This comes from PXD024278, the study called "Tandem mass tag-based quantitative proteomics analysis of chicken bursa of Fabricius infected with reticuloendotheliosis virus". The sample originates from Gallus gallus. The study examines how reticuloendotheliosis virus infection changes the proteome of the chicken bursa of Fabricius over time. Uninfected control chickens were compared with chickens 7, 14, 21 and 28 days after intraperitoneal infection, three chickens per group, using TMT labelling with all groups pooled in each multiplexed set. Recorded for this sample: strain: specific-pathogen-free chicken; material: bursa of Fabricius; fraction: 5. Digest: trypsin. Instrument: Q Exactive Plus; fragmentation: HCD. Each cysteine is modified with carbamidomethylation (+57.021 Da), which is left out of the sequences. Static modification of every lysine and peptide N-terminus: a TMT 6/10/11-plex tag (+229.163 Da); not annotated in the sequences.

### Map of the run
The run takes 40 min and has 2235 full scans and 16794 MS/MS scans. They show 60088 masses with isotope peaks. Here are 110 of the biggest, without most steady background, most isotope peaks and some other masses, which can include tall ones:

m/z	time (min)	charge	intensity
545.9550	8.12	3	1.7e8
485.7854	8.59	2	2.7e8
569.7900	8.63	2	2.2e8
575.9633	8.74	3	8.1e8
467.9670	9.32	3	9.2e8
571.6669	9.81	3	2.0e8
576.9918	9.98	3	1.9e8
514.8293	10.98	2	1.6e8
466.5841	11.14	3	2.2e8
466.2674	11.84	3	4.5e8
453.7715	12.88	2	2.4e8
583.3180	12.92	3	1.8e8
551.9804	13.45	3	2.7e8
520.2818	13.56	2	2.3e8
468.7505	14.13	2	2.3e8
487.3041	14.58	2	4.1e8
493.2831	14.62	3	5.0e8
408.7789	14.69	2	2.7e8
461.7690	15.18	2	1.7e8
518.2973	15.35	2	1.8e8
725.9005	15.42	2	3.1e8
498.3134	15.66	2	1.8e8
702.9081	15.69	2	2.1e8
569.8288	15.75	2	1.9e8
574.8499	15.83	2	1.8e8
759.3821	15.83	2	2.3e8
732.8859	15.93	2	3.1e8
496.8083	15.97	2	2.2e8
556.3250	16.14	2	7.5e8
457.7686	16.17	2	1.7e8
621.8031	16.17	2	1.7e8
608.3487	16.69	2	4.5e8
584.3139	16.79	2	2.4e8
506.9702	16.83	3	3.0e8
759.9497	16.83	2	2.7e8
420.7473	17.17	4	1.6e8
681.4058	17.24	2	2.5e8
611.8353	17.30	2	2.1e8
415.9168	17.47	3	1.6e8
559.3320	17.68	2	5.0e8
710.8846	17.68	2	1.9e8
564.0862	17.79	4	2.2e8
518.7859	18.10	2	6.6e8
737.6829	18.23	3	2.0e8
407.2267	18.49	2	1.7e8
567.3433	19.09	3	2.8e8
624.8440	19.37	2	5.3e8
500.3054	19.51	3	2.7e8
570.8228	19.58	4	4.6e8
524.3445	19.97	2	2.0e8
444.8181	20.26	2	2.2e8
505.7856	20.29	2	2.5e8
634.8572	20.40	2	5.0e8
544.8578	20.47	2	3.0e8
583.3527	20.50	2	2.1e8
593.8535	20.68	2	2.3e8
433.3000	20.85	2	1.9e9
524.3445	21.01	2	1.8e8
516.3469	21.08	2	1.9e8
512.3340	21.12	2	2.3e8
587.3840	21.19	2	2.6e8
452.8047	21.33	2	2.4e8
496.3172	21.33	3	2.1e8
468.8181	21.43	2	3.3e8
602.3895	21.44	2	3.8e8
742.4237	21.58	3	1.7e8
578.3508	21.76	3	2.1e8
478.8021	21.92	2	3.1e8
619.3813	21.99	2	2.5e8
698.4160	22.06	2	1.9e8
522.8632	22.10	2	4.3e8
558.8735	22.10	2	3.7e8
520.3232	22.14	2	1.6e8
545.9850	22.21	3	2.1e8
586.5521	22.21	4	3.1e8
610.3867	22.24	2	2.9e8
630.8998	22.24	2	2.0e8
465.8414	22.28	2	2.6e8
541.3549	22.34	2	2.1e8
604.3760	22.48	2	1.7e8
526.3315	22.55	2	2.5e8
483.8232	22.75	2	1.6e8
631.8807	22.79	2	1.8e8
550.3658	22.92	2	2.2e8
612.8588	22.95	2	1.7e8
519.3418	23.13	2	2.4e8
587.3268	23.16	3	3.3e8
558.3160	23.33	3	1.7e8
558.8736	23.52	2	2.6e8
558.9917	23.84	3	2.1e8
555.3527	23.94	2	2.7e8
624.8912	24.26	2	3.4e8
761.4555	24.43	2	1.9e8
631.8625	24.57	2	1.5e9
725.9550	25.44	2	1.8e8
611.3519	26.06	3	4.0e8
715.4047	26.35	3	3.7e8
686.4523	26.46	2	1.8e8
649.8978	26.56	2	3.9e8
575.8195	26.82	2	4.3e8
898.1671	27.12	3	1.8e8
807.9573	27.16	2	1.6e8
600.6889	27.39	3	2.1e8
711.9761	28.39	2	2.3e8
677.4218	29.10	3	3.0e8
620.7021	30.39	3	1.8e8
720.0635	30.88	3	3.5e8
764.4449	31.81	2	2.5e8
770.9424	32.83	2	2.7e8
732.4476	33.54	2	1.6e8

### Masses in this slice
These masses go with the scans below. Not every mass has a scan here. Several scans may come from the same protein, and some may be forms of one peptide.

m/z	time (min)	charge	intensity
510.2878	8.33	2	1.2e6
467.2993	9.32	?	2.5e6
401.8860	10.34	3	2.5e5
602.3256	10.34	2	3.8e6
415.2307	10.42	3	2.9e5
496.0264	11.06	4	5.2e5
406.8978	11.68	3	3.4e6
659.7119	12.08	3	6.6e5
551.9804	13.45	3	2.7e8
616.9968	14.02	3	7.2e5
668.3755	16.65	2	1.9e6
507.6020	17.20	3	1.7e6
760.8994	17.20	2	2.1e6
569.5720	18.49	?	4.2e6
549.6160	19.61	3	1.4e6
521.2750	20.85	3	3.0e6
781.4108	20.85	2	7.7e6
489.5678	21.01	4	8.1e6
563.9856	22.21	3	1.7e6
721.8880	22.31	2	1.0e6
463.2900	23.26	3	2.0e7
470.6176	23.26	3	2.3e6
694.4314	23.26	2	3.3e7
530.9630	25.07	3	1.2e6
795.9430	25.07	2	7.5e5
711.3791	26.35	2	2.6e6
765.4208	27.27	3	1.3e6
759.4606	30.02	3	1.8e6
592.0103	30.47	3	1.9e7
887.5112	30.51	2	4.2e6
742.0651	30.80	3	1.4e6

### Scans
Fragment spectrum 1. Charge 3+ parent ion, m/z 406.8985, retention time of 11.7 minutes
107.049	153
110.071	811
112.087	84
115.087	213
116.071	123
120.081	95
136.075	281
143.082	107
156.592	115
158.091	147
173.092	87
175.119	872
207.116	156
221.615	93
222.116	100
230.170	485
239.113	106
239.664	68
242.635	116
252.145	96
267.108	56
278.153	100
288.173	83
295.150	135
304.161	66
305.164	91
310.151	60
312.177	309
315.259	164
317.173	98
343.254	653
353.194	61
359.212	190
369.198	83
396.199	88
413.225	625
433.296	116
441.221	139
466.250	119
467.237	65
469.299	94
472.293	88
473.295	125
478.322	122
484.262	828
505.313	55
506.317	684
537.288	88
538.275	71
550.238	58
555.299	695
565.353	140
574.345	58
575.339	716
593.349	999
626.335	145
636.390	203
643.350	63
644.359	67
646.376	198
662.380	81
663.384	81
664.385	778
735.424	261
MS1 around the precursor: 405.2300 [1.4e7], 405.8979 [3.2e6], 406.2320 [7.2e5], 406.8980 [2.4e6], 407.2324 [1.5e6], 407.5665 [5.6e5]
Assigned peaks: b3 = 593.349 | y1 = 175.119 | y4 = 484.262 | H immonium = 110.071 | b4 = 664.385 | b3-H2O = 575.339 | y5 = 555.299 | b2 = 506.317 | b1 = 343.254 | y3 = 413.225 | tag ion = 230.170 | y2 = 312.177 | Y immonium = 136.075 | b5 = 735.424 | int. AA-CO = 115.087 | a4 = 636.390 | b4-H2O = 646.376 | a1 = 315.259 | y3 2+ = 207.116 | y1-NH3 = 158.091 | y6 = 626.335 | a3 = 565.353 | y2-NH3 = 295.150 | a2 = 478.322 | y4-H2O = 466.250 | y4 2+ = 242.635 | y2 2+ = 156.592 | int. AA = 143.082 | int. TH = 239.113 | y5 2+ = 278.153 | y3-NH3 = 396.199 | y5-H2O = 537.288 | int. AT = 173.092 | R-NH3 immonium = 112.087 | y5-NH3 = 538.275 | y4-NH3 = 467.237 | int. ATH = 310.151
Candidates: {"LYSAAATHR": 0.99}
Source protein: Atlastin-1 (ATL1, A0A1L1RNI5)

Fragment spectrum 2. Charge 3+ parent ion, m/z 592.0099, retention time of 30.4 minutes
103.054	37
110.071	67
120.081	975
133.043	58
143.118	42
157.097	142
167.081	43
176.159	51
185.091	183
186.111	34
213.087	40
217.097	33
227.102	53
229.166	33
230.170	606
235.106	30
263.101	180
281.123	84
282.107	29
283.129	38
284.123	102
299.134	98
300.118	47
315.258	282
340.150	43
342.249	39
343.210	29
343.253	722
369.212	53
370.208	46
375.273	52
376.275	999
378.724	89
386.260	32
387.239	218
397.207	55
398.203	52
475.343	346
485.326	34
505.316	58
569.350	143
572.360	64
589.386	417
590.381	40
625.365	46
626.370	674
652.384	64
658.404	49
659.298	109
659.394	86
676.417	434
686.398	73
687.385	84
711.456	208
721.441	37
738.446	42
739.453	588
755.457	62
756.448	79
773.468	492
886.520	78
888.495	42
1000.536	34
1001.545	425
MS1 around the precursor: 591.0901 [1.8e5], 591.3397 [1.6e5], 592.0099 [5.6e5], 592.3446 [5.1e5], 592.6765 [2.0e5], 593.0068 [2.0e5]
Assigned peaks: y1 = 376.275 | F immonium = 120.081 | b1 = 343.253 | b4 = 626.370 | tag ion = 230.170 | b5 = 739.453 | y5 = 773.468 | y4 = 676.417 | b7 = 1001.545 | y3 = 589.386 | y2 = 475.343 | a1 = 315.258 | y5 2+ = 387.239 | a5 = 711.456 | int. PS = 185.091 | int. FD = 263.101 | b3 = 569.350 | int. PS-CO = 157.097 | int. PEGLFD = 659.298 | int. PEG = 284.123 | int. PSN = 299.134 | y5-NH3 2+ = 378.724 | y4-NH3 = 659.394 | int. PSN-H2O = 281.123 | y5-NH3 = 756.448 | b6 = 886.520 | y3-NH3 = 572.360 | y5-H2O = 755.457 | int. PEGL = 397.207 | int. PE = 227.102 | int. PSNV = 398.203 | y4-H2O = 658.404 | int. DPS = 300.118 | int. PS-H2O = 167.081 | y6 = 888.495 | int. DP = 213.087 | b5-H2O = 721.441 | int. FD-CO = 235.106 | int. DPS-H2O = 282.107
Candidates: {"IPEGLFDPSNVK": 0.99}
Source protein: Actin like 6A (ACTL6A, A0A8V0YYJ9)

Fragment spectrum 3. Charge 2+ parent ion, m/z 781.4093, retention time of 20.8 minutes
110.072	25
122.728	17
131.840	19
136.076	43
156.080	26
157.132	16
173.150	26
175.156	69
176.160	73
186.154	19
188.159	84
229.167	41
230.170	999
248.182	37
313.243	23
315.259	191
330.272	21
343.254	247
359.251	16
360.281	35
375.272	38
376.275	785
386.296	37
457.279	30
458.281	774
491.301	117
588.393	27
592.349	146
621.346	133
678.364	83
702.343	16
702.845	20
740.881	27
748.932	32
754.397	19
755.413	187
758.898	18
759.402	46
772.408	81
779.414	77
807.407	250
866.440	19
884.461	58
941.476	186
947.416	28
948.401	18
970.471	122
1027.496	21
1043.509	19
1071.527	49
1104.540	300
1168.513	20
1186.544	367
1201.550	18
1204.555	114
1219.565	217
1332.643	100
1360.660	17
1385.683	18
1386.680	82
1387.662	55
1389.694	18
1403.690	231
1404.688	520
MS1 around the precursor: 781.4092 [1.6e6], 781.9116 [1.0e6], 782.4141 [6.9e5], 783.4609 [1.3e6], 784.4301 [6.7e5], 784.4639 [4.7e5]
Assigned peaks: tag ion = 230.170 | y1 = 376.275 | b2 = 458.281 | b8 = 1186.544 | y7 = 1104.540 | b5 = 807.407 | b1 = 343.254 | y8 = 1219.565 | a1 = 315.259 | y4 = 755.413 | y6 = 941.476 | y3 = 592.349 | b3 = 621.346 | b6 = 970.471 | y2 = 491.301 | b4 = 678.364 | p-H2O 2+ = 772.408 | a5 = 779.414 | y5 = 884.461 | b7 = 1071.527 | Y immonium = 136.076 | y5-H2O = 866.440 | y8-H2O = 1201.550 | y1-NH3 = 359.251
Candidates: {"LDYGEYTDK": 0.99}
Source protein: Single stranded DNA binding protein 1 (SSBP1, A0A8V0YLB8)

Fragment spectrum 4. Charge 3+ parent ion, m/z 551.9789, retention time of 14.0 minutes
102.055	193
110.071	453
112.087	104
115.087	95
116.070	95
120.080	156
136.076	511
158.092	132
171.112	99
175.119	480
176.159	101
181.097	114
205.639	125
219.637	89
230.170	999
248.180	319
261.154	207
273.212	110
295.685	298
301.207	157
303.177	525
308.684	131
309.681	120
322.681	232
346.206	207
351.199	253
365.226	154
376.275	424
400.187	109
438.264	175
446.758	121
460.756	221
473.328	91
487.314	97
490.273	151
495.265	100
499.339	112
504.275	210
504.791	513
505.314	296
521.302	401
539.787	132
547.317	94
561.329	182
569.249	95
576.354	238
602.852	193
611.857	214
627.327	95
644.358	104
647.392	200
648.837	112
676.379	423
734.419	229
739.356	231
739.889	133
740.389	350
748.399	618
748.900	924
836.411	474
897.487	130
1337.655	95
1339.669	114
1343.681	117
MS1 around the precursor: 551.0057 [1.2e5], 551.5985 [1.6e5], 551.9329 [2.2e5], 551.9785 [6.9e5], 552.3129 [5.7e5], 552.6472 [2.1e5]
Assigned peaks: tag ion = 230.170 | Y immonium = 136.076 | y1 = 376.275 | y2 = 505.314 | y3 = 576.354 | b3 2+ = 322.681 | y5 = 734.419 | b5 2+ = 460.756 | b6 2+ = 504.275 | y4 = 647.392 | E immonium = 102.055 | b7 2+ = 539.787 | y6 = 897.487 | b3 = 644.358 | R-NH3 immonium = 112.087 | b6-H2O 2+ = 495.265 | a2 = 487.314 | b3-NH3 = 627.327
Candidates: {"REEIYSAAEK": 0.99}
Source protein: Estradiol 17-beta-dehydrogenase 11 (HSD17B13, A0A8V0XK46)

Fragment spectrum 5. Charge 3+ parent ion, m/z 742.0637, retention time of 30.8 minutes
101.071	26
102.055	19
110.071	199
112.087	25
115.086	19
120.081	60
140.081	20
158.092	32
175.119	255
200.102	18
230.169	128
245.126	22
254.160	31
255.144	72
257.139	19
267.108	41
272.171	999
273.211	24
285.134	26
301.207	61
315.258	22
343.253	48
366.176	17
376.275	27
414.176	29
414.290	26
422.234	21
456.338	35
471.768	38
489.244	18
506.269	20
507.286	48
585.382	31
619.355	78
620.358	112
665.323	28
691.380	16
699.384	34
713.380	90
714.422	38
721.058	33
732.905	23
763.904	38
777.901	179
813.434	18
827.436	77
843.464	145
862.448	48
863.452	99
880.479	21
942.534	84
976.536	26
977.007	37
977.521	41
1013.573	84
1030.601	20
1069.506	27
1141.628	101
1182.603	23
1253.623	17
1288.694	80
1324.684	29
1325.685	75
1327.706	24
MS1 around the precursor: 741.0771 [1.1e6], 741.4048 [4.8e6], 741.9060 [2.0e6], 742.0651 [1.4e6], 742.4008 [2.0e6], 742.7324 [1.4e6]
Assigned peaks: y2 = 272.171 | y1 = 175.119 | H immonium = 110.071 | b11 2+ = 777.901 | b5 = 843.464 | tag ion = 230.169 | b8 = 1141.628 | b10 2+ = 713.380 | b7 = 1013.573 | b6 = 942.534 | b9 = 1288.694 | b12 2+ = 827.436 | y2-NH3 = 255.144 | F immonium = 120.081 | b1 = 343.253 | int. HE = 267.108 | b4 = 714.422 | b15 2+ = 977.007 | b2 = 456.338 | y1-NH3 = 158.092 | b3 = 585.382 | y2-H2O = 254.160 | int. FHE = 414.176 | Q immonium = 101.071 | int. FH = 285.134 | R-NH3 immonium = 112.087 | a1 = 315.258 | int. FH-CO = 257.139 | E immonium = 102.055 | int. AQ = 200.102 | int. HEV = 366.176
Candidates: {"LLEEEVAQFHEVIADPR": 0.99}
Source protein: Family with sequence similarity 207 member A (FAM207A, A0A8V0YQL3)

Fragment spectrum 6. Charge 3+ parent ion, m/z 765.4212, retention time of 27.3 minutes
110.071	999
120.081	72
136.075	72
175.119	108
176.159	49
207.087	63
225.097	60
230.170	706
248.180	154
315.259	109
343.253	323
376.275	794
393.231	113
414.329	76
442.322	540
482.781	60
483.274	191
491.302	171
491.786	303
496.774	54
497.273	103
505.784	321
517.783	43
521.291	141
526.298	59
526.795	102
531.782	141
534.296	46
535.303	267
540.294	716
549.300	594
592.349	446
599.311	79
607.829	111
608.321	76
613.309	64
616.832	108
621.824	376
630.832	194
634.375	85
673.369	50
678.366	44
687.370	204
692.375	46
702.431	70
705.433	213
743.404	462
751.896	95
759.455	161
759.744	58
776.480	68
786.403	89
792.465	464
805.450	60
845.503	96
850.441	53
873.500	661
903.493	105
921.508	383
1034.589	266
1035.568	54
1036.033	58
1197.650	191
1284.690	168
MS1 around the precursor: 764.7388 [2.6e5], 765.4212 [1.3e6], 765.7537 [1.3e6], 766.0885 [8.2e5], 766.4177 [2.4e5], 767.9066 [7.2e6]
Assigned peaks: H immonium = 110.071 | y1 = 376.275 | b8-H2O 2+ = 540.294 | tag ion = 230.170 | b6 = 873.500 | b8 2+ = 549.300 | b2 = 442.322 | y5 = 792.465 | y3 = 592.349 | y6 = 921.508 | b9-H2O 2+ = 621.824 | b1 = 343.253 | b7 2+ = 505.784 | y7 = 1034.589 | y4 = 705.433 | b10 2+ = 687.370 | b9 2+ = 630.832 | y8 = 1197.650 | y2 = 491.302 | y9 = 1284.690 | b5 = 759.455 | a1 = 315.259 | y6-H2O = 903.493 | b7-NH3 2+ = 497.273 | a6 = 845.503 | b11 2+ = 751.896 | b12-H2O 2+ = 786.403 | a2 = 414.329 | Y immonium = 136.075 | b4 = 702.431 | int. HS-H2O = 207.087 | int. HS = 225.097 | p-NH3 3+ = 759.744 | b7-H2O 2+ = 496.774 | b10-H2O 2+ = 678.366
Candidates: {"LVPYGNHSYLESLTDK": 0.99}
Source protein: Beclin-1 (BECN1, Q5ZKS6)

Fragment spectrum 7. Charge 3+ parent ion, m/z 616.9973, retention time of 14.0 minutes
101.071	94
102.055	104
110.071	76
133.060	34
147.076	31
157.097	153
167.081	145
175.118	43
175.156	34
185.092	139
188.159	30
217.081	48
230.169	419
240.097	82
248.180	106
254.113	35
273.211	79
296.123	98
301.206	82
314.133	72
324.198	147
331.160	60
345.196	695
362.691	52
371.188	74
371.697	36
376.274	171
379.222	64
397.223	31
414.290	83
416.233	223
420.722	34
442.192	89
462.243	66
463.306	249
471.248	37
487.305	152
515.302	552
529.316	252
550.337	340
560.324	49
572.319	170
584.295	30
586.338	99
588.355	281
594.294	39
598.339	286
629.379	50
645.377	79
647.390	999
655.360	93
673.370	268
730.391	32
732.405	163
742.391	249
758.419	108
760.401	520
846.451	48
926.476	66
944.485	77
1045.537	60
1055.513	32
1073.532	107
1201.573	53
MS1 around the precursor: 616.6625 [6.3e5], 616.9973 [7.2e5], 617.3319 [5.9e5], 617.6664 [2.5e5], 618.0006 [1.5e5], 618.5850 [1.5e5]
Assigned peaks: y4 = 647.390 | b6 = 760.401 | tag ion = 230.169 | y3 = 550.337 | b5 = 673.370 | b3 = 529.316 | y2 = 463.306 | b6-H2O = 742.391 | y1 = 376.274 | a6 = 732.405 | int. SP-CO = 157.097 | y4 2+ = 324.198 | int. SP-H2O = 167.081 | int. SP = 185.092 | y5-NH3 = 758.419 | b9 = 1073.532 | E immonium = 102.055 | b4 = 586.338 | int. PSE-H2O = 296.123 | Q immonium = 101.071 | b5-H2O = 655.360 | int. PSEQ = 442.192 | b2 = 414.290 | b1 = 301.206 | a1 = 273.211 | a5 = 645.377 | b8 = 944.485 | int. PSE = 314.133 | b8-H2O = 926.476 | y5-H2O 2+ = 379.222 | a9 = 1045.537 | y4-H2O = 629.379 | int. SE = 217.081 | b9-H2O = 1055.513
Candidates: {"ALDGSSPSEQPSSK picked at isotope +1": 0.99}
Source protein: WD repeat and coiled-coil-containing protein (WDCP, Q5ZKI7)

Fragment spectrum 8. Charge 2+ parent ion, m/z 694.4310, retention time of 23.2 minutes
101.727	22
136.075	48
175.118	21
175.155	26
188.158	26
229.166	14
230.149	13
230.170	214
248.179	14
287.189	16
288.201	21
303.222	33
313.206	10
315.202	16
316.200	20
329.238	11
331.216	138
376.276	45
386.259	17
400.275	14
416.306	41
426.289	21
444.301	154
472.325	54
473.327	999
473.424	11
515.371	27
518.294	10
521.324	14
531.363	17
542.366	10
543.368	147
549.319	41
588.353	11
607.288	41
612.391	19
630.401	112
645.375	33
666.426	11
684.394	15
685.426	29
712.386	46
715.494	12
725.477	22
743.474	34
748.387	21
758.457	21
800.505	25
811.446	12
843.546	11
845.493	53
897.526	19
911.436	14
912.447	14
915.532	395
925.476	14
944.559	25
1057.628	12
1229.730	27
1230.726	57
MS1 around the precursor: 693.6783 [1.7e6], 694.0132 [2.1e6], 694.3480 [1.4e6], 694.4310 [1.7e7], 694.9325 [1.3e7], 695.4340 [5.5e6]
Assigned peaks: y2 = 473.327 | b7 = 915.532 | tag ion = 230.170 | b2 = 444.301 | b3 = 543.368 | b1 = 331.216 | b4 = 630.401 | y6 = 845.493 | y1 = 376.276 | a2 = 416.306 | a1 = 303.222 | y4 = 645.375 | p-H2O 2+ = 685.426 | a3 = 515.371 | y7 = 944.559 | b6 = 800.505 | b5-H2O = 725.477 | y5 = 758.457 | b2-H2O = 426.289 | b7-H2O = 897.526 | b4-H2O = 612.391 | y3 = 588.353
Candidates: {"TIVSIGDPK": 0.99}
Source protein: non-specific serine/threonine protein kinase (PAK2, E1BS97)

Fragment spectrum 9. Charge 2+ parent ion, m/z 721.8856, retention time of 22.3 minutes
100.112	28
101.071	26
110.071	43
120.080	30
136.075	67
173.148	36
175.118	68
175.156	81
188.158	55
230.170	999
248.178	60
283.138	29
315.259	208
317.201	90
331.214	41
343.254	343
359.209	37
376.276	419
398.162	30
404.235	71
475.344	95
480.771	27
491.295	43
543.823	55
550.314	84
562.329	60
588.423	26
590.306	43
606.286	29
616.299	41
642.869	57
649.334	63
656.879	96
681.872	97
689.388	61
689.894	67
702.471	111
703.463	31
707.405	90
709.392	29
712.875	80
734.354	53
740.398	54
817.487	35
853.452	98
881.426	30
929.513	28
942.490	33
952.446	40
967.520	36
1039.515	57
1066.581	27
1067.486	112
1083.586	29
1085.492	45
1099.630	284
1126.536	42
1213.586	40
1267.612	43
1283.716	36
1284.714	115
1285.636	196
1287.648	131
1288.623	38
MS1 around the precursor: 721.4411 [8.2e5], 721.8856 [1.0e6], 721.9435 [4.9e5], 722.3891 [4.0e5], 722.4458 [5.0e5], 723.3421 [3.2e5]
Assigned peaks: tag ion = 230.170 | y1 = 376.276 | b8 = 1067.486 | y6 = 853.452 | b1 = 317.201 | p-H2O 2+ = 712.875 | b2 = 404.235 | y3 = 562.329 | y7 = 1039.515 | b5 = 734.354 | b3 = 590.306 | y2 = 491.295 | b7 = 952.446 | b6 = 881.426 | F immonium = 120.080 | y4 = 709.392
Candidates: {"SSWGSFADK": 0.99}
Source protein: Atlastin-1 (ATL1, A0A1L1RNI5)

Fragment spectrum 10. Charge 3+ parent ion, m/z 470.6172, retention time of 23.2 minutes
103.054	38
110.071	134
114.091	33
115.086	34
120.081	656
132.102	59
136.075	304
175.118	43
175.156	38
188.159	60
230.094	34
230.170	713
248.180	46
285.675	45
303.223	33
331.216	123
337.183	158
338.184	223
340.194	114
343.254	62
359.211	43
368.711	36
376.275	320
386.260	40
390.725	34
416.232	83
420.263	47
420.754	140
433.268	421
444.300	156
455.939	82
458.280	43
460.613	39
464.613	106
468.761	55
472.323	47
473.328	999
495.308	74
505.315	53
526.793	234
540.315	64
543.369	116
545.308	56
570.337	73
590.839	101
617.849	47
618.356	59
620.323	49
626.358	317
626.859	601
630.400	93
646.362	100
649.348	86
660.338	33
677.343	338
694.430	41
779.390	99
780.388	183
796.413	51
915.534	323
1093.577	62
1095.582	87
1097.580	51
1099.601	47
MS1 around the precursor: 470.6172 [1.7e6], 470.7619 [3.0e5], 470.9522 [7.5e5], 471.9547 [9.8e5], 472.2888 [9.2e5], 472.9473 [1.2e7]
Against scan 8, the neutral mass is about 21.98 Da heavier. Recurring here: scan 8's b1, b2, b3, b4, y1 and y2.
Assigned peaks: y2 = 473.328 | tag ion = 230.170 | y1 = 376.275 | b2 = 444.300 | b1 = 331.216 | b3 = 543.369 | p-H2O 3+ = 464.613 | b4 = 630.400 | y4-H2O = 649.348 | y8 2+ = 540.315 | y5 2+ = 390.725 | a1 = 303.223
Candidates: {"TIVSIGDPK + a sodium ion in place of a proton (+21.982 Da) (site open)": 0.90}
Source protein: non-specific serine/threonine protein kinase (PAK2, E1BS97)

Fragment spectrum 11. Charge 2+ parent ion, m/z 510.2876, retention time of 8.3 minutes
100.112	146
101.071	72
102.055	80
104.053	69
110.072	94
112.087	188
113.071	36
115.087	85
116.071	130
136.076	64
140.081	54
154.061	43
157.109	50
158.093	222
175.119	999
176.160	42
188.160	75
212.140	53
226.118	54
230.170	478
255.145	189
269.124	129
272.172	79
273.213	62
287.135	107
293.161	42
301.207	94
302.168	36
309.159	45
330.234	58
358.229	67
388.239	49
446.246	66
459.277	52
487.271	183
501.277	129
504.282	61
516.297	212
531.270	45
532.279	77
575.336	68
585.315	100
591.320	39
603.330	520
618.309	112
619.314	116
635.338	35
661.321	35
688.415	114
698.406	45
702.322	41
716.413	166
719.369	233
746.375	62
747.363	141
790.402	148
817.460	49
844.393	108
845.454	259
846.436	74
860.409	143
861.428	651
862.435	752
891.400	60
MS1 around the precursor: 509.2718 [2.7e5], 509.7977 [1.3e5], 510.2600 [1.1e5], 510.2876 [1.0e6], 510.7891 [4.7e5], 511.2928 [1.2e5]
Assigned peaks: y1 = 175.119 | b4 = 603.330 | tag ion = 230.170 | b6 = 845.454 | y6 = 719.369 | y1-NH3 = 158.093 | b3 = 516.297 | R-NH3 immonium = 112.087 | b5 = 716.413 | p-H2O 2+ = 501.277 | a5 = 688.415 | y2-NH3 = 287.135 | b4-H2O = 585.315 | b1 = 301.207 | E immonium = 102.055 | Q immonium = 101.071 | a4 = 575.336 | a1 = 273.213 | y4 = 504.282 | y1-H2O = 157.109 | a6 = 817.460 | b2 = 388.239 | b5-H2O = 698.406
Candidates: {"ASQSIER": 0.99}
Source protein: Vesicle transport through interaction with t-SNAREs homolog 1B (VTI1B, E1BUX5)

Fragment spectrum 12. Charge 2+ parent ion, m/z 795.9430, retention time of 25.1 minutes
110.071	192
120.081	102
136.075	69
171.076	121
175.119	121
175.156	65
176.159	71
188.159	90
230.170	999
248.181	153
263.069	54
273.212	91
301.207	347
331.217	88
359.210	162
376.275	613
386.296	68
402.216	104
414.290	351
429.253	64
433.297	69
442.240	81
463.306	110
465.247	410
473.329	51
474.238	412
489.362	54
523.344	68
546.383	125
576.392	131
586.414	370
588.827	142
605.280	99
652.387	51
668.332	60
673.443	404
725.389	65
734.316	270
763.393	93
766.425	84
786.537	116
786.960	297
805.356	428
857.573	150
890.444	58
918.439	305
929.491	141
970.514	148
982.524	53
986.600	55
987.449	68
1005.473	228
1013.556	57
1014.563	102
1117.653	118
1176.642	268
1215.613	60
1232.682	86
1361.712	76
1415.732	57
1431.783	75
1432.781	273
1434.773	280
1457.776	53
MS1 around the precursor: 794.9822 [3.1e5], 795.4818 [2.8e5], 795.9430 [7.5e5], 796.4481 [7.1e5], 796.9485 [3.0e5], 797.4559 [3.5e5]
Assigned peaks: tag ion = 230.170 | y1 = 376.275 | b5 = 805.356 | b2 = 474.238 | y4 = 673.443 | y3 = 586.414 | b6 = 918.439 | b4 = 734.316 | b7 = 1005.473 | b1 = 359.210 | y6 = 857.573 | y8 = 1117.653 | y5 = 786.537 | b3 = 605.280 | a1 = 331.217 | y9 = 1232.682 | b7-H2O = 987.449 | b9 = 1215.613 | a6 = 890.444 | y7 = 986.600 | y2 = 489.362
Candidates: {"EN[+0.9840]MEAISPLK": 0.99}
Source protein: Actin like 6A (ACTL6A, A0A8V0YYJ9)

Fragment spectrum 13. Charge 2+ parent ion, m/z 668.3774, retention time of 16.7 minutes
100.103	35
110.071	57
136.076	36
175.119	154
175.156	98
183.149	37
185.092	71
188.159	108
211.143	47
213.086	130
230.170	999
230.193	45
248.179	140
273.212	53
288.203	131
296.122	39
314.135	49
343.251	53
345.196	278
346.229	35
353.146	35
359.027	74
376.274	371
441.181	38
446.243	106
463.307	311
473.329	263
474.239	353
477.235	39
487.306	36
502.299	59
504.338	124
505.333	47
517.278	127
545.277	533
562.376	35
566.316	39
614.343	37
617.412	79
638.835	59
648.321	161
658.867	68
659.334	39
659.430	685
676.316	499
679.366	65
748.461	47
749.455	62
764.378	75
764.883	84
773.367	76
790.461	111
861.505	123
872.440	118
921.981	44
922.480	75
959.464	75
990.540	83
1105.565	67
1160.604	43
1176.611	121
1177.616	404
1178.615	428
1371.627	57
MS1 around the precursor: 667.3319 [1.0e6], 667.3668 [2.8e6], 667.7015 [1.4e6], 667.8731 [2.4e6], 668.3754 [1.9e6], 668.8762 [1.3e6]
Assigned peaks: tag ion = 230.170 | y4 = 659.430 | b3 = 545.277 | b4 = 676.316 | y1 = 376.274 | b2 = 474.239 | y2 = 463.307 | b1 = 345.196 | a4 = 648.321 | a3 = 517.278 | y6 = 861.505 | b6 = 872.440 | y5 = 790.461 | a2 = 446.243 | y7 = 990.540 | b5 = 773.367 | b7 = 959.464 | p-H2O 2+ = 658.867 | y3 = 562.376
Candidates: {"DEAMPVSK picked at isotope +1": 0.99}
Source protein: Transport and Golgi organization protein 1 homolog (MIA3, A0A8V0YZN6)

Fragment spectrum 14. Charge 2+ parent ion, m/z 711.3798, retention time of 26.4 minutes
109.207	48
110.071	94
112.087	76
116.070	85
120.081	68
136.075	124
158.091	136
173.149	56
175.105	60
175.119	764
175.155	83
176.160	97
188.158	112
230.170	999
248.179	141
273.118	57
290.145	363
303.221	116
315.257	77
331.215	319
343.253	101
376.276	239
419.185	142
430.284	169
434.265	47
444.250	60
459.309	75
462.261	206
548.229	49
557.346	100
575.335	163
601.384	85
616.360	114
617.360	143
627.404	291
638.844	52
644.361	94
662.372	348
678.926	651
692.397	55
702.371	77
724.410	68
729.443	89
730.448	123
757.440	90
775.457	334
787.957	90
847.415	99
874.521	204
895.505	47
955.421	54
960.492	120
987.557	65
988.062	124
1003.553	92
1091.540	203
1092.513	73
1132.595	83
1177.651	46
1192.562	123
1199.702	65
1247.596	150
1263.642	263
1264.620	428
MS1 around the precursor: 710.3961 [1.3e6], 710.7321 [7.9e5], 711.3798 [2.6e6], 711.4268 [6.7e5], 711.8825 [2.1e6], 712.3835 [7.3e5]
Assigned peaks: tag ion = 230.170 | y1 = 175.119 | y2 = 290.145 | b4 = 662.372 | b5 = 775.457 | b1 = 331.215 | b2 = 462.261 | b6 = 874.521 | y9 = 1091.540 | b3 = 575.335 | y3 = 419.185 | y1-NH3 = 158.091 | y8 = 960.492 | a1 = 303.221 | y7 = 847.415 | b4-H2O = 644.361 | b7 = 1003.553 | b5-H2O = 757.440 | b8 = 1132.595 | p-H2O 2+ = 702.371 | R-NH3 immonium = 112.087 | b2-H2O = 444.250 | y2-NH3 = 273.118 | y4 = 548.229 | a2 = 434.265
Candidates: {"TMLSLVEEDR": 0.99}
Source protein: Transport and Golgi organization protein 1 homolog (MIA3, A0A8V0YZN6)

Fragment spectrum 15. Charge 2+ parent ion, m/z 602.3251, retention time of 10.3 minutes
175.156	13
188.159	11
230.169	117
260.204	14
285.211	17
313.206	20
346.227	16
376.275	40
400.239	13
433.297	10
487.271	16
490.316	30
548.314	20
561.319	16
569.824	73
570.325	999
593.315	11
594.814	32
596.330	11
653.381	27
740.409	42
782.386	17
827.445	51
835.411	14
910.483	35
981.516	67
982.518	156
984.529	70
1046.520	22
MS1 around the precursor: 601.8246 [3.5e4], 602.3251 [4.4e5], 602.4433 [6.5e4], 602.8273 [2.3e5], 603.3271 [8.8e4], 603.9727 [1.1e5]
Assigned peaks: p-CH4SO 2+ = 570.325 | tag ion = 230.169 | y6 = 827.445 | y5 = 740.409 | y1 = 376.275 | y3 = 490.316 | y4 = 653.381 | b3-CH4SO = 487.271 | b2-CH4SO = 400.239 | p-H2O 2+ = 593.315 | y2 = 433.297
Candidates: {"M[+15.9949]SSYGGK": 0.90}
Source protein: non-specific serine/threonine protein kinase (PAK2, E1BS97)

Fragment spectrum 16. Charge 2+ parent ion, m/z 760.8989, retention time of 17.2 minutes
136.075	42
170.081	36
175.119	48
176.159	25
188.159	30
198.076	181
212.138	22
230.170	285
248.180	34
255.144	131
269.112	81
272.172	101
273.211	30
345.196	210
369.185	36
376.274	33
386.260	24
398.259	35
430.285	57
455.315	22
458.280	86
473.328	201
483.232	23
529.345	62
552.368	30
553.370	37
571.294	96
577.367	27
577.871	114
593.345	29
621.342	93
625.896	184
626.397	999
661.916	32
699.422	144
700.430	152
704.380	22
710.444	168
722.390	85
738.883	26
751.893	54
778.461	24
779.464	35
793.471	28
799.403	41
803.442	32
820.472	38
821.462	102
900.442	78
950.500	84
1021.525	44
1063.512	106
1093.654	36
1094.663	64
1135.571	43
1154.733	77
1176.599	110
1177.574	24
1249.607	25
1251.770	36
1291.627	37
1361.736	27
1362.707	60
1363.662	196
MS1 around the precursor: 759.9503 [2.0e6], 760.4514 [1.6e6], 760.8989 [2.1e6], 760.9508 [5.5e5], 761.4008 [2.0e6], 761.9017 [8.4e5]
Assigned peaks: tag ion = 230.170 | b1 = 345.196 | y2-NH3 = 255.144 | y10 = 1176.599 | y9 = 1063.512 | b5 = 821.462 | y2 = 272.172 | y5 = 571.294 | b3 = 621.342 | b2 = 458.280 | b4 = 722.390 | b6 = 950.500 | y8 = 900.442 | a2 = 430.285 | p-H2O 2+ = 751.893 | y1 = 175.119 | b7 = 1021.525 | b8 = 1135.571 | Y immonium = 136.075 | y7 = 799.403 | y3-NH3 = 369.185 | b5-H2O = 803.442 | a3 = 593.345 | y4-NH3 = 483.232 | b4-H2O = 704.380
Candidates: {"DLYTVEANNPR": 0.99}
Source protein: Calcium voltage-gated channel auxiliary subunit alpha2delta 1 (CACNA2D1, A0A3Q2TVT0)

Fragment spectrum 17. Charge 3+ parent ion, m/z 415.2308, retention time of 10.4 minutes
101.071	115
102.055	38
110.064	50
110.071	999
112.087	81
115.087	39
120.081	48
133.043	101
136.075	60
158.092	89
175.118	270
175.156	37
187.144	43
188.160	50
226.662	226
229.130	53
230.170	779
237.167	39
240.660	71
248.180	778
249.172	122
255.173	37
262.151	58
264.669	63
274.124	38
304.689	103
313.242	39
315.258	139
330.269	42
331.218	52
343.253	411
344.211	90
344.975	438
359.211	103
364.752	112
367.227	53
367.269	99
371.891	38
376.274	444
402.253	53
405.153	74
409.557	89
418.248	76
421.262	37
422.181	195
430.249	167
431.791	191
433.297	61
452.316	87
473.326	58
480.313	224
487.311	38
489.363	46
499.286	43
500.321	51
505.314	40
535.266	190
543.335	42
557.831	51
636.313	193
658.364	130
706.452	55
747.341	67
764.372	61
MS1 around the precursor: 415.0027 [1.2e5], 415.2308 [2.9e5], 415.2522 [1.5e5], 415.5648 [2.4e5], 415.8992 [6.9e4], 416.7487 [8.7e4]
Assigned peaks: H immonium = 110.071 | tag ion = 230.170 | b1 = 343.253 | y1 = 175.118 | b2 = 480.313 | y3 = 422.181 | y5 = 636.313 | y4 = 535.266 | a1 = 315.258 | Q immonium = 101.071 | b3 2+ = 304.689 | C(cam) immonium = 133.043 | p-NH3 3+ = 409.557 | y1-NH3 = 158.092 | a2 = 452.316 | R-NH3 immonium = 112.087 | y3-NH3 = 405.153 | b2 2+ = 240.660 | y6-NH3 = 747.341 | y6 = 764.372 | y2 = 262.151
Candidates: {"LHQTLCSR": 0.99}
Source protein: SIN3 transcription regulator family member B (SIN3B, A0A8V1A8S0)

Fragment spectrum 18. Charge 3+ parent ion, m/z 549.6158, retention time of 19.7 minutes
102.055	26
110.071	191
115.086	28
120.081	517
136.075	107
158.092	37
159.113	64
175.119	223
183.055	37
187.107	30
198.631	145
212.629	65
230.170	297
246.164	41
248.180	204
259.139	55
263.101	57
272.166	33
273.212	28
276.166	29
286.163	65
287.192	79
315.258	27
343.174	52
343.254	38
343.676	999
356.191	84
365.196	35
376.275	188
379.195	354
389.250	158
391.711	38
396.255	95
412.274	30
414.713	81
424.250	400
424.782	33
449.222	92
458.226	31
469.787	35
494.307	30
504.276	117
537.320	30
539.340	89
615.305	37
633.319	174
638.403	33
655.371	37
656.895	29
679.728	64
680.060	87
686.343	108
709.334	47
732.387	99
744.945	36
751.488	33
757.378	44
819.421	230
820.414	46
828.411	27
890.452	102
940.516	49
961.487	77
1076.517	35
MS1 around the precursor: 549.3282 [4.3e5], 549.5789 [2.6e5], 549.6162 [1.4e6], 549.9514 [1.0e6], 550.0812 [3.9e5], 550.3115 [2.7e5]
Assigned peaks: b4 2+ = 343.676 | F immonium = 120.081 | b2 = 424.250 | b5 2+ = 379.195 | tag ion = 230.170 | y7 = 819.421 | y1 = 175.119 | H immonium = 110.071 | y5 = 633.319 | y3 = 389.250 | y4 = 504.276 | b4 = 686.343 | y8 = 890.452 | y6 = 732.387 | a2 = 396.255 | b7-H2O 2+ = 449.222 | b6 2+ = 414.713 | b1 = 287.192 | y9 = 961.487 | b2 2+ = 212.629 | b3 2+ = 286.163 | int. SV-CO = 159.113 | int. FD = 263.101 | y2-NH3 = 259.139 | b5 = 757.378 | y1-NH3 = 158.092 | y5-H2O = 615.305 | y10 = 1076.517 | b7 2+ = 458.226 | int. SV = 187.107 | y2 = 276.166 | b6 = 828.411 | E immonium = 102.055
Candidates: {"GHFDAASVEDLTR": 0.99}
Source protein: Centrosomal protein CCDC61 (CCDC61, Q5ZJ07)

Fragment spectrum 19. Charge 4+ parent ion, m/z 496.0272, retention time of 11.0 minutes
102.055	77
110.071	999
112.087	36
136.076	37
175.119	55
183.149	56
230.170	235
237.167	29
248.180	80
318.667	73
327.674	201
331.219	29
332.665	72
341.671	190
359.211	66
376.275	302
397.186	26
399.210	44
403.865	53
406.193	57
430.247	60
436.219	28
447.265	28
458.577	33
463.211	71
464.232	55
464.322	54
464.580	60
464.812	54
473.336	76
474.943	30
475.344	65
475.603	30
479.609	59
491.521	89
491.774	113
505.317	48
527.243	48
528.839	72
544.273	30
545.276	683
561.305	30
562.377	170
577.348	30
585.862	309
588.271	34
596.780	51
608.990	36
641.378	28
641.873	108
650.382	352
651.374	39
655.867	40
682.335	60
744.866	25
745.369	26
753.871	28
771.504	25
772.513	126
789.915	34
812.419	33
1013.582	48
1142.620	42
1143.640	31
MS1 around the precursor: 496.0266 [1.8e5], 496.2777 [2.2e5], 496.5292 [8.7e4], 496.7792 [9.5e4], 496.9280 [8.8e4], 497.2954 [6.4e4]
Assigned peaks: H immonium = 110.071 | b3 = 545.276 | y9 2+ = 650.382 | y8 2+ = 585.862 | y1 = 376.275 | tag ion = 230.170 | b4 2+ = 341.671 | y3 = 562.377 | y5 = 772.513 | p-NH3 4+ = 491.774 | y9-NH3 2+ = 641.873 | p-H2O 4+ = 491.521 | E immonium = 102.055 | b4-H2O 2+ = 332.665 | y7 2+ = 528.839 | b6 2+ = 463.211 | b1 = 359.211 | y2 = 475.344 | b4 = 682.335 | b2 = 430.247 | y10 3+ = 479.609 | b5 2+ = 406.193 | y6 2+ = 464.812 | b8 3+ = 403.865 | b8-NH3 2+ = 596.780 | b7 2+ = 527.243 | int. NQR = 399.210 | R-NH3 immonium = 112.087 | y8-NH3 2+ = 577.348 | a1 = 331.219 | b11 2+ = 753.871 | y9-H2O 2+ = 641.378 | b9 3+ = 436.219 | b5-H2O 2+ = 397.186 | b11-NH3 2+ = 745.369 | b11-H2O 2+ = 744.866
Candidates: {"EADHENQRPISVK": 0.99}
Source protein: Transport and Golgi organization protein 1 homolog (MIA3, A0A8V0YZN6)

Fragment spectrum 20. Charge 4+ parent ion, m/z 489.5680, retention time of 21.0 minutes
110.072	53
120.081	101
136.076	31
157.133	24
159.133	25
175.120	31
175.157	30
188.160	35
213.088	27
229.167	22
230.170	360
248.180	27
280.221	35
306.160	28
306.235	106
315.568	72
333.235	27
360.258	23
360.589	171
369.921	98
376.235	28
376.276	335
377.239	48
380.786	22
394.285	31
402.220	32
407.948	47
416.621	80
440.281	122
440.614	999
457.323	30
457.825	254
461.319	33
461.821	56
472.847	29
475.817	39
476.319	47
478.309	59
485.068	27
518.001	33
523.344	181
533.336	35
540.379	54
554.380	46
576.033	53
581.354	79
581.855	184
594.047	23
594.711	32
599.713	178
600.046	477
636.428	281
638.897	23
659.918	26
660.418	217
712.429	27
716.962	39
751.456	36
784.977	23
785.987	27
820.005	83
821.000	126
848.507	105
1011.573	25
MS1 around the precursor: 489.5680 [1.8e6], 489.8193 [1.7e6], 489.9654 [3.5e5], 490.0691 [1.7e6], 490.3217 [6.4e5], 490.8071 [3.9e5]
Assigned peaks: b5 3+ = 440.614 | tag ion = 230.170 | y1 = 376.276 | y3 = 636.428 | b5 2+ = 660.418 | y2 = 523.344 | y5 = 848.507 | F immonium = 120.081 | b3 3+ = 369.921 | b2 3+ = 315.568 | b6 3+ = 478.309 | b3 2+ = 554.380 | b6 2+ = 716.962 | y4 = 751.456 | Y immonium = 136.076 | b2 2+ = 472.847 | y4 2+ = 376.235 | int. PD = 213.088 | p-H2O 4+ = 485.068 | y6 = 1011.573
Candidates: {"KKYPDLFK": 0.99}
Source protein: Cysteine rich with EGF like domains 2 (CRELD2, A0A8V0Y1R9)

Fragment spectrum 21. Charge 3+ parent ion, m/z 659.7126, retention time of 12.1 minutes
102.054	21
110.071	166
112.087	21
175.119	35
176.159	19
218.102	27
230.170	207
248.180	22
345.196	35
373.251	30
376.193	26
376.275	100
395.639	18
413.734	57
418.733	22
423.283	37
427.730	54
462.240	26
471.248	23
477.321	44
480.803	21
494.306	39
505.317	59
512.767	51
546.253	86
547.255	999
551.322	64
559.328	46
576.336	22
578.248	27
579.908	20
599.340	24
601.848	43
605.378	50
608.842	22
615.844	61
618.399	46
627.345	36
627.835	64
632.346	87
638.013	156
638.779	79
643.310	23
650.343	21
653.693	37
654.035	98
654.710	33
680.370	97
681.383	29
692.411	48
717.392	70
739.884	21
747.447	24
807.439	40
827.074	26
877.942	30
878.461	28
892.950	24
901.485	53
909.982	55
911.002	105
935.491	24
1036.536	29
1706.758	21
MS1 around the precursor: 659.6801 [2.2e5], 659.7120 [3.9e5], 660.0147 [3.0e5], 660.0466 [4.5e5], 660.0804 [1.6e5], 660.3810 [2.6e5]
Assigned peaks: tag ion = 230.170 | y1 = 376.275 | p-NH3 3+ = 654.035 | b8 2+ = 680.370 | b6 2+ = 551.322 | b7 2+ = 615.844 | y2 = 505.317 | y3 = 618.399 | b5 2+ = 494.306 | b3 2+ = 373.251 | y4 = 747.447 | E immonium = 102.054
Candidates: {"KASQNNEEIEK": 0.99}
Source protein: Transport and Golgi organization protein 1 homolog (MIA3, A0A8V0YZN6)

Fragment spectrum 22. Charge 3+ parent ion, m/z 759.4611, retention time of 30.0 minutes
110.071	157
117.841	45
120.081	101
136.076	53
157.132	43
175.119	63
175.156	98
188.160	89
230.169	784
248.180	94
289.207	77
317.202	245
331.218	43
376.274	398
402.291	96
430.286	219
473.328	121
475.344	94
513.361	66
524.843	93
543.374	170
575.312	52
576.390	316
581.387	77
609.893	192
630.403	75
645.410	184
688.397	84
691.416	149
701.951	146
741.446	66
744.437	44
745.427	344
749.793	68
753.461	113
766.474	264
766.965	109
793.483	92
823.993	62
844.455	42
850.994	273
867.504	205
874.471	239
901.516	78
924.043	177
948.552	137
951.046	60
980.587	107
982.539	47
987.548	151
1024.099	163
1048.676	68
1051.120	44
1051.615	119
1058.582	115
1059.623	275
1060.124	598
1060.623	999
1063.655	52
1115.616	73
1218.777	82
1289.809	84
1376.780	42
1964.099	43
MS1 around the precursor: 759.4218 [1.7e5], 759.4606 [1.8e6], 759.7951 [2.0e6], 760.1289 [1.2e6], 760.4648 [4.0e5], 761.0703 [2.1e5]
Assigned peaks: tag ion = 230.169 | y1 = 376.274 | b5 = 745.427 | y3 = 576.390 | b12 2+ = 850.994 | y10 2+ = 766.474 | b1 = 317.202 | b6 = 874.471 | b2 = 430.286 | y12 2+ = 867.504 | y7 2+ = 609.893 | y8 2+ = 645.410 | y13 2+ = 924.043 | b3 = 543.374 | b7 = 987.548 | y4 = 691.416 | y9 2+ = 701.951 | b8 = 1058.582 | p-H2O 3+ = 753.461 | y14 2+ = 980.587 | a2 = 402.291 | y2 = 475.344 | y5 2+ = 524.843 | b11 2+ = 793.483 | y8 = 1289.809 | y7 = 1218.777 | b13 2+ = 901.516 | a1 = 289.207 | y6 2+ = 581.387 | b4 = 630.403 | b9 = 1115.616 | y5 = 1048.676 | y11 2+ = 823.993 | b14 2+ = 951.046
Candidates: {"SILSDEIAGLKDTVK": 0.99}
Source protein: Transport and Golgi organization protein 1 homolog (MIA3, A0A8V0YZN6)

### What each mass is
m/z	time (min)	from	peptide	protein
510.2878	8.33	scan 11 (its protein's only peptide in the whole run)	ASQSIER	VTI1B (rests on one peptide)
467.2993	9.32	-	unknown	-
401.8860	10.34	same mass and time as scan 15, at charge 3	M[+15.9949]SSYGGK	PAK2
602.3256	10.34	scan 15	M[+15.9949]SSYGGK	PAK2
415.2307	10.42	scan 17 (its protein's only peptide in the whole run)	LHQTLCSR	SIN3B (rests on one peptide)
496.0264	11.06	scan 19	EADHENQRPISVK	MIA3
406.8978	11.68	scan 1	LYSAAATHR	ATL1
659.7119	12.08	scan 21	KASQNNEEIEK	MIA3
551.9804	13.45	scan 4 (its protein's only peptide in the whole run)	REEIYSAAEK	HSD17B13 (rests on one peptide)
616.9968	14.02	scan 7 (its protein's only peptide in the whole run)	ALDGSSPSEQPSSK picked at isotope +1	WDCP (rests on one peptide)
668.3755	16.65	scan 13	DEAMPVSK picked at isotope +1	MIA3
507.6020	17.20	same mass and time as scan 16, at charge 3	DLYTVEANNPR	CACNA2D1
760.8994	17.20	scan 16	DLYTVEANNPR	CACNA2D1
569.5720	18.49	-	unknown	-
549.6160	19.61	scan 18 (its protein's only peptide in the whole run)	GHFDAASVEDLTR	CCDC61 (rests on one peptide)
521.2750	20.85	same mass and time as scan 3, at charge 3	LDYGEYTDK	SSBP1
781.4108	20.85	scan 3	LDYGEYTDK	SSBP1
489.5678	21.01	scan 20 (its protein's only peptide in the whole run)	KKYPDLFK	CRELD2 (rests on one peptide)
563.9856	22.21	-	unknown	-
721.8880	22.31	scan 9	SSWGSFADK	ATL1
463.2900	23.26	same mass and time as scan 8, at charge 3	TIVSIGDPK	PAK2
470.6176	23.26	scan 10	TIVSIGDPK, carrying a sodium ion in place of a proton (+21.982 Da) at an undetermined site	PAK2
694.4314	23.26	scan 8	TIVSIGDPK	PAK2
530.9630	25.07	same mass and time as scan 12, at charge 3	EN[+0.9840]MEAISPLK	ACTL6A
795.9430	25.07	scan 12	EN[+0.9840]MEAISPLK	ACTL6A
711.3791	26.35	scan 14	TMLSLVEEDR	MIA3
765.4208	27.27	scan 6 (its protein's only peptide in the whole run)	LVPYGNHSYLESLTDK	BECN1 (rests on one peptide)
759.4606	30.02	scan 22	SILSDEIAGLKDTVK	MIA3
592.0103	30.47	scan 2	IPEGLFDPSNVK	ACTL6A
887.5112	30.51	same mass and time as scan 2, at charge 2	IPEGLFDPSNVK	ACTL6A
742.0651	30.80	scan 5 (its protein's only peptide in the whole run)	LLEEEVAQFHEVIADPR	FAM207A (rests on one peptide)

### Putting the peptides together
- Scans 1 and 9: 2 peptides of Atlastin-1 (ATL1, A0A1L1RNI5). These scans cover residues 9-17 and 527-535 of its 558 residues.
- Scans 2 and 12: 2 peptides of Actin like 6A (ACTL6A, A0A8V0YYJ9). These scans cover residues 78-87 and 296-307 of its 421 residues.
- Scans 8, 10 and 15: 2 peptides of non-specific serine/threonine protein kinase (PAK2, E1BS97). These scans cover residues 18-24 and 235-243 of its 521 residues.
- Scans 13, 14, 19, 21 and 22: 5 peptides of Transport and Golgi organization protein 1 homolog (MIA3, A0A8V0YZN6). These scans cover residues 435-442, 639-651, 1011-1021, 1336-1350 and 1543-1552 of its 1994 residues.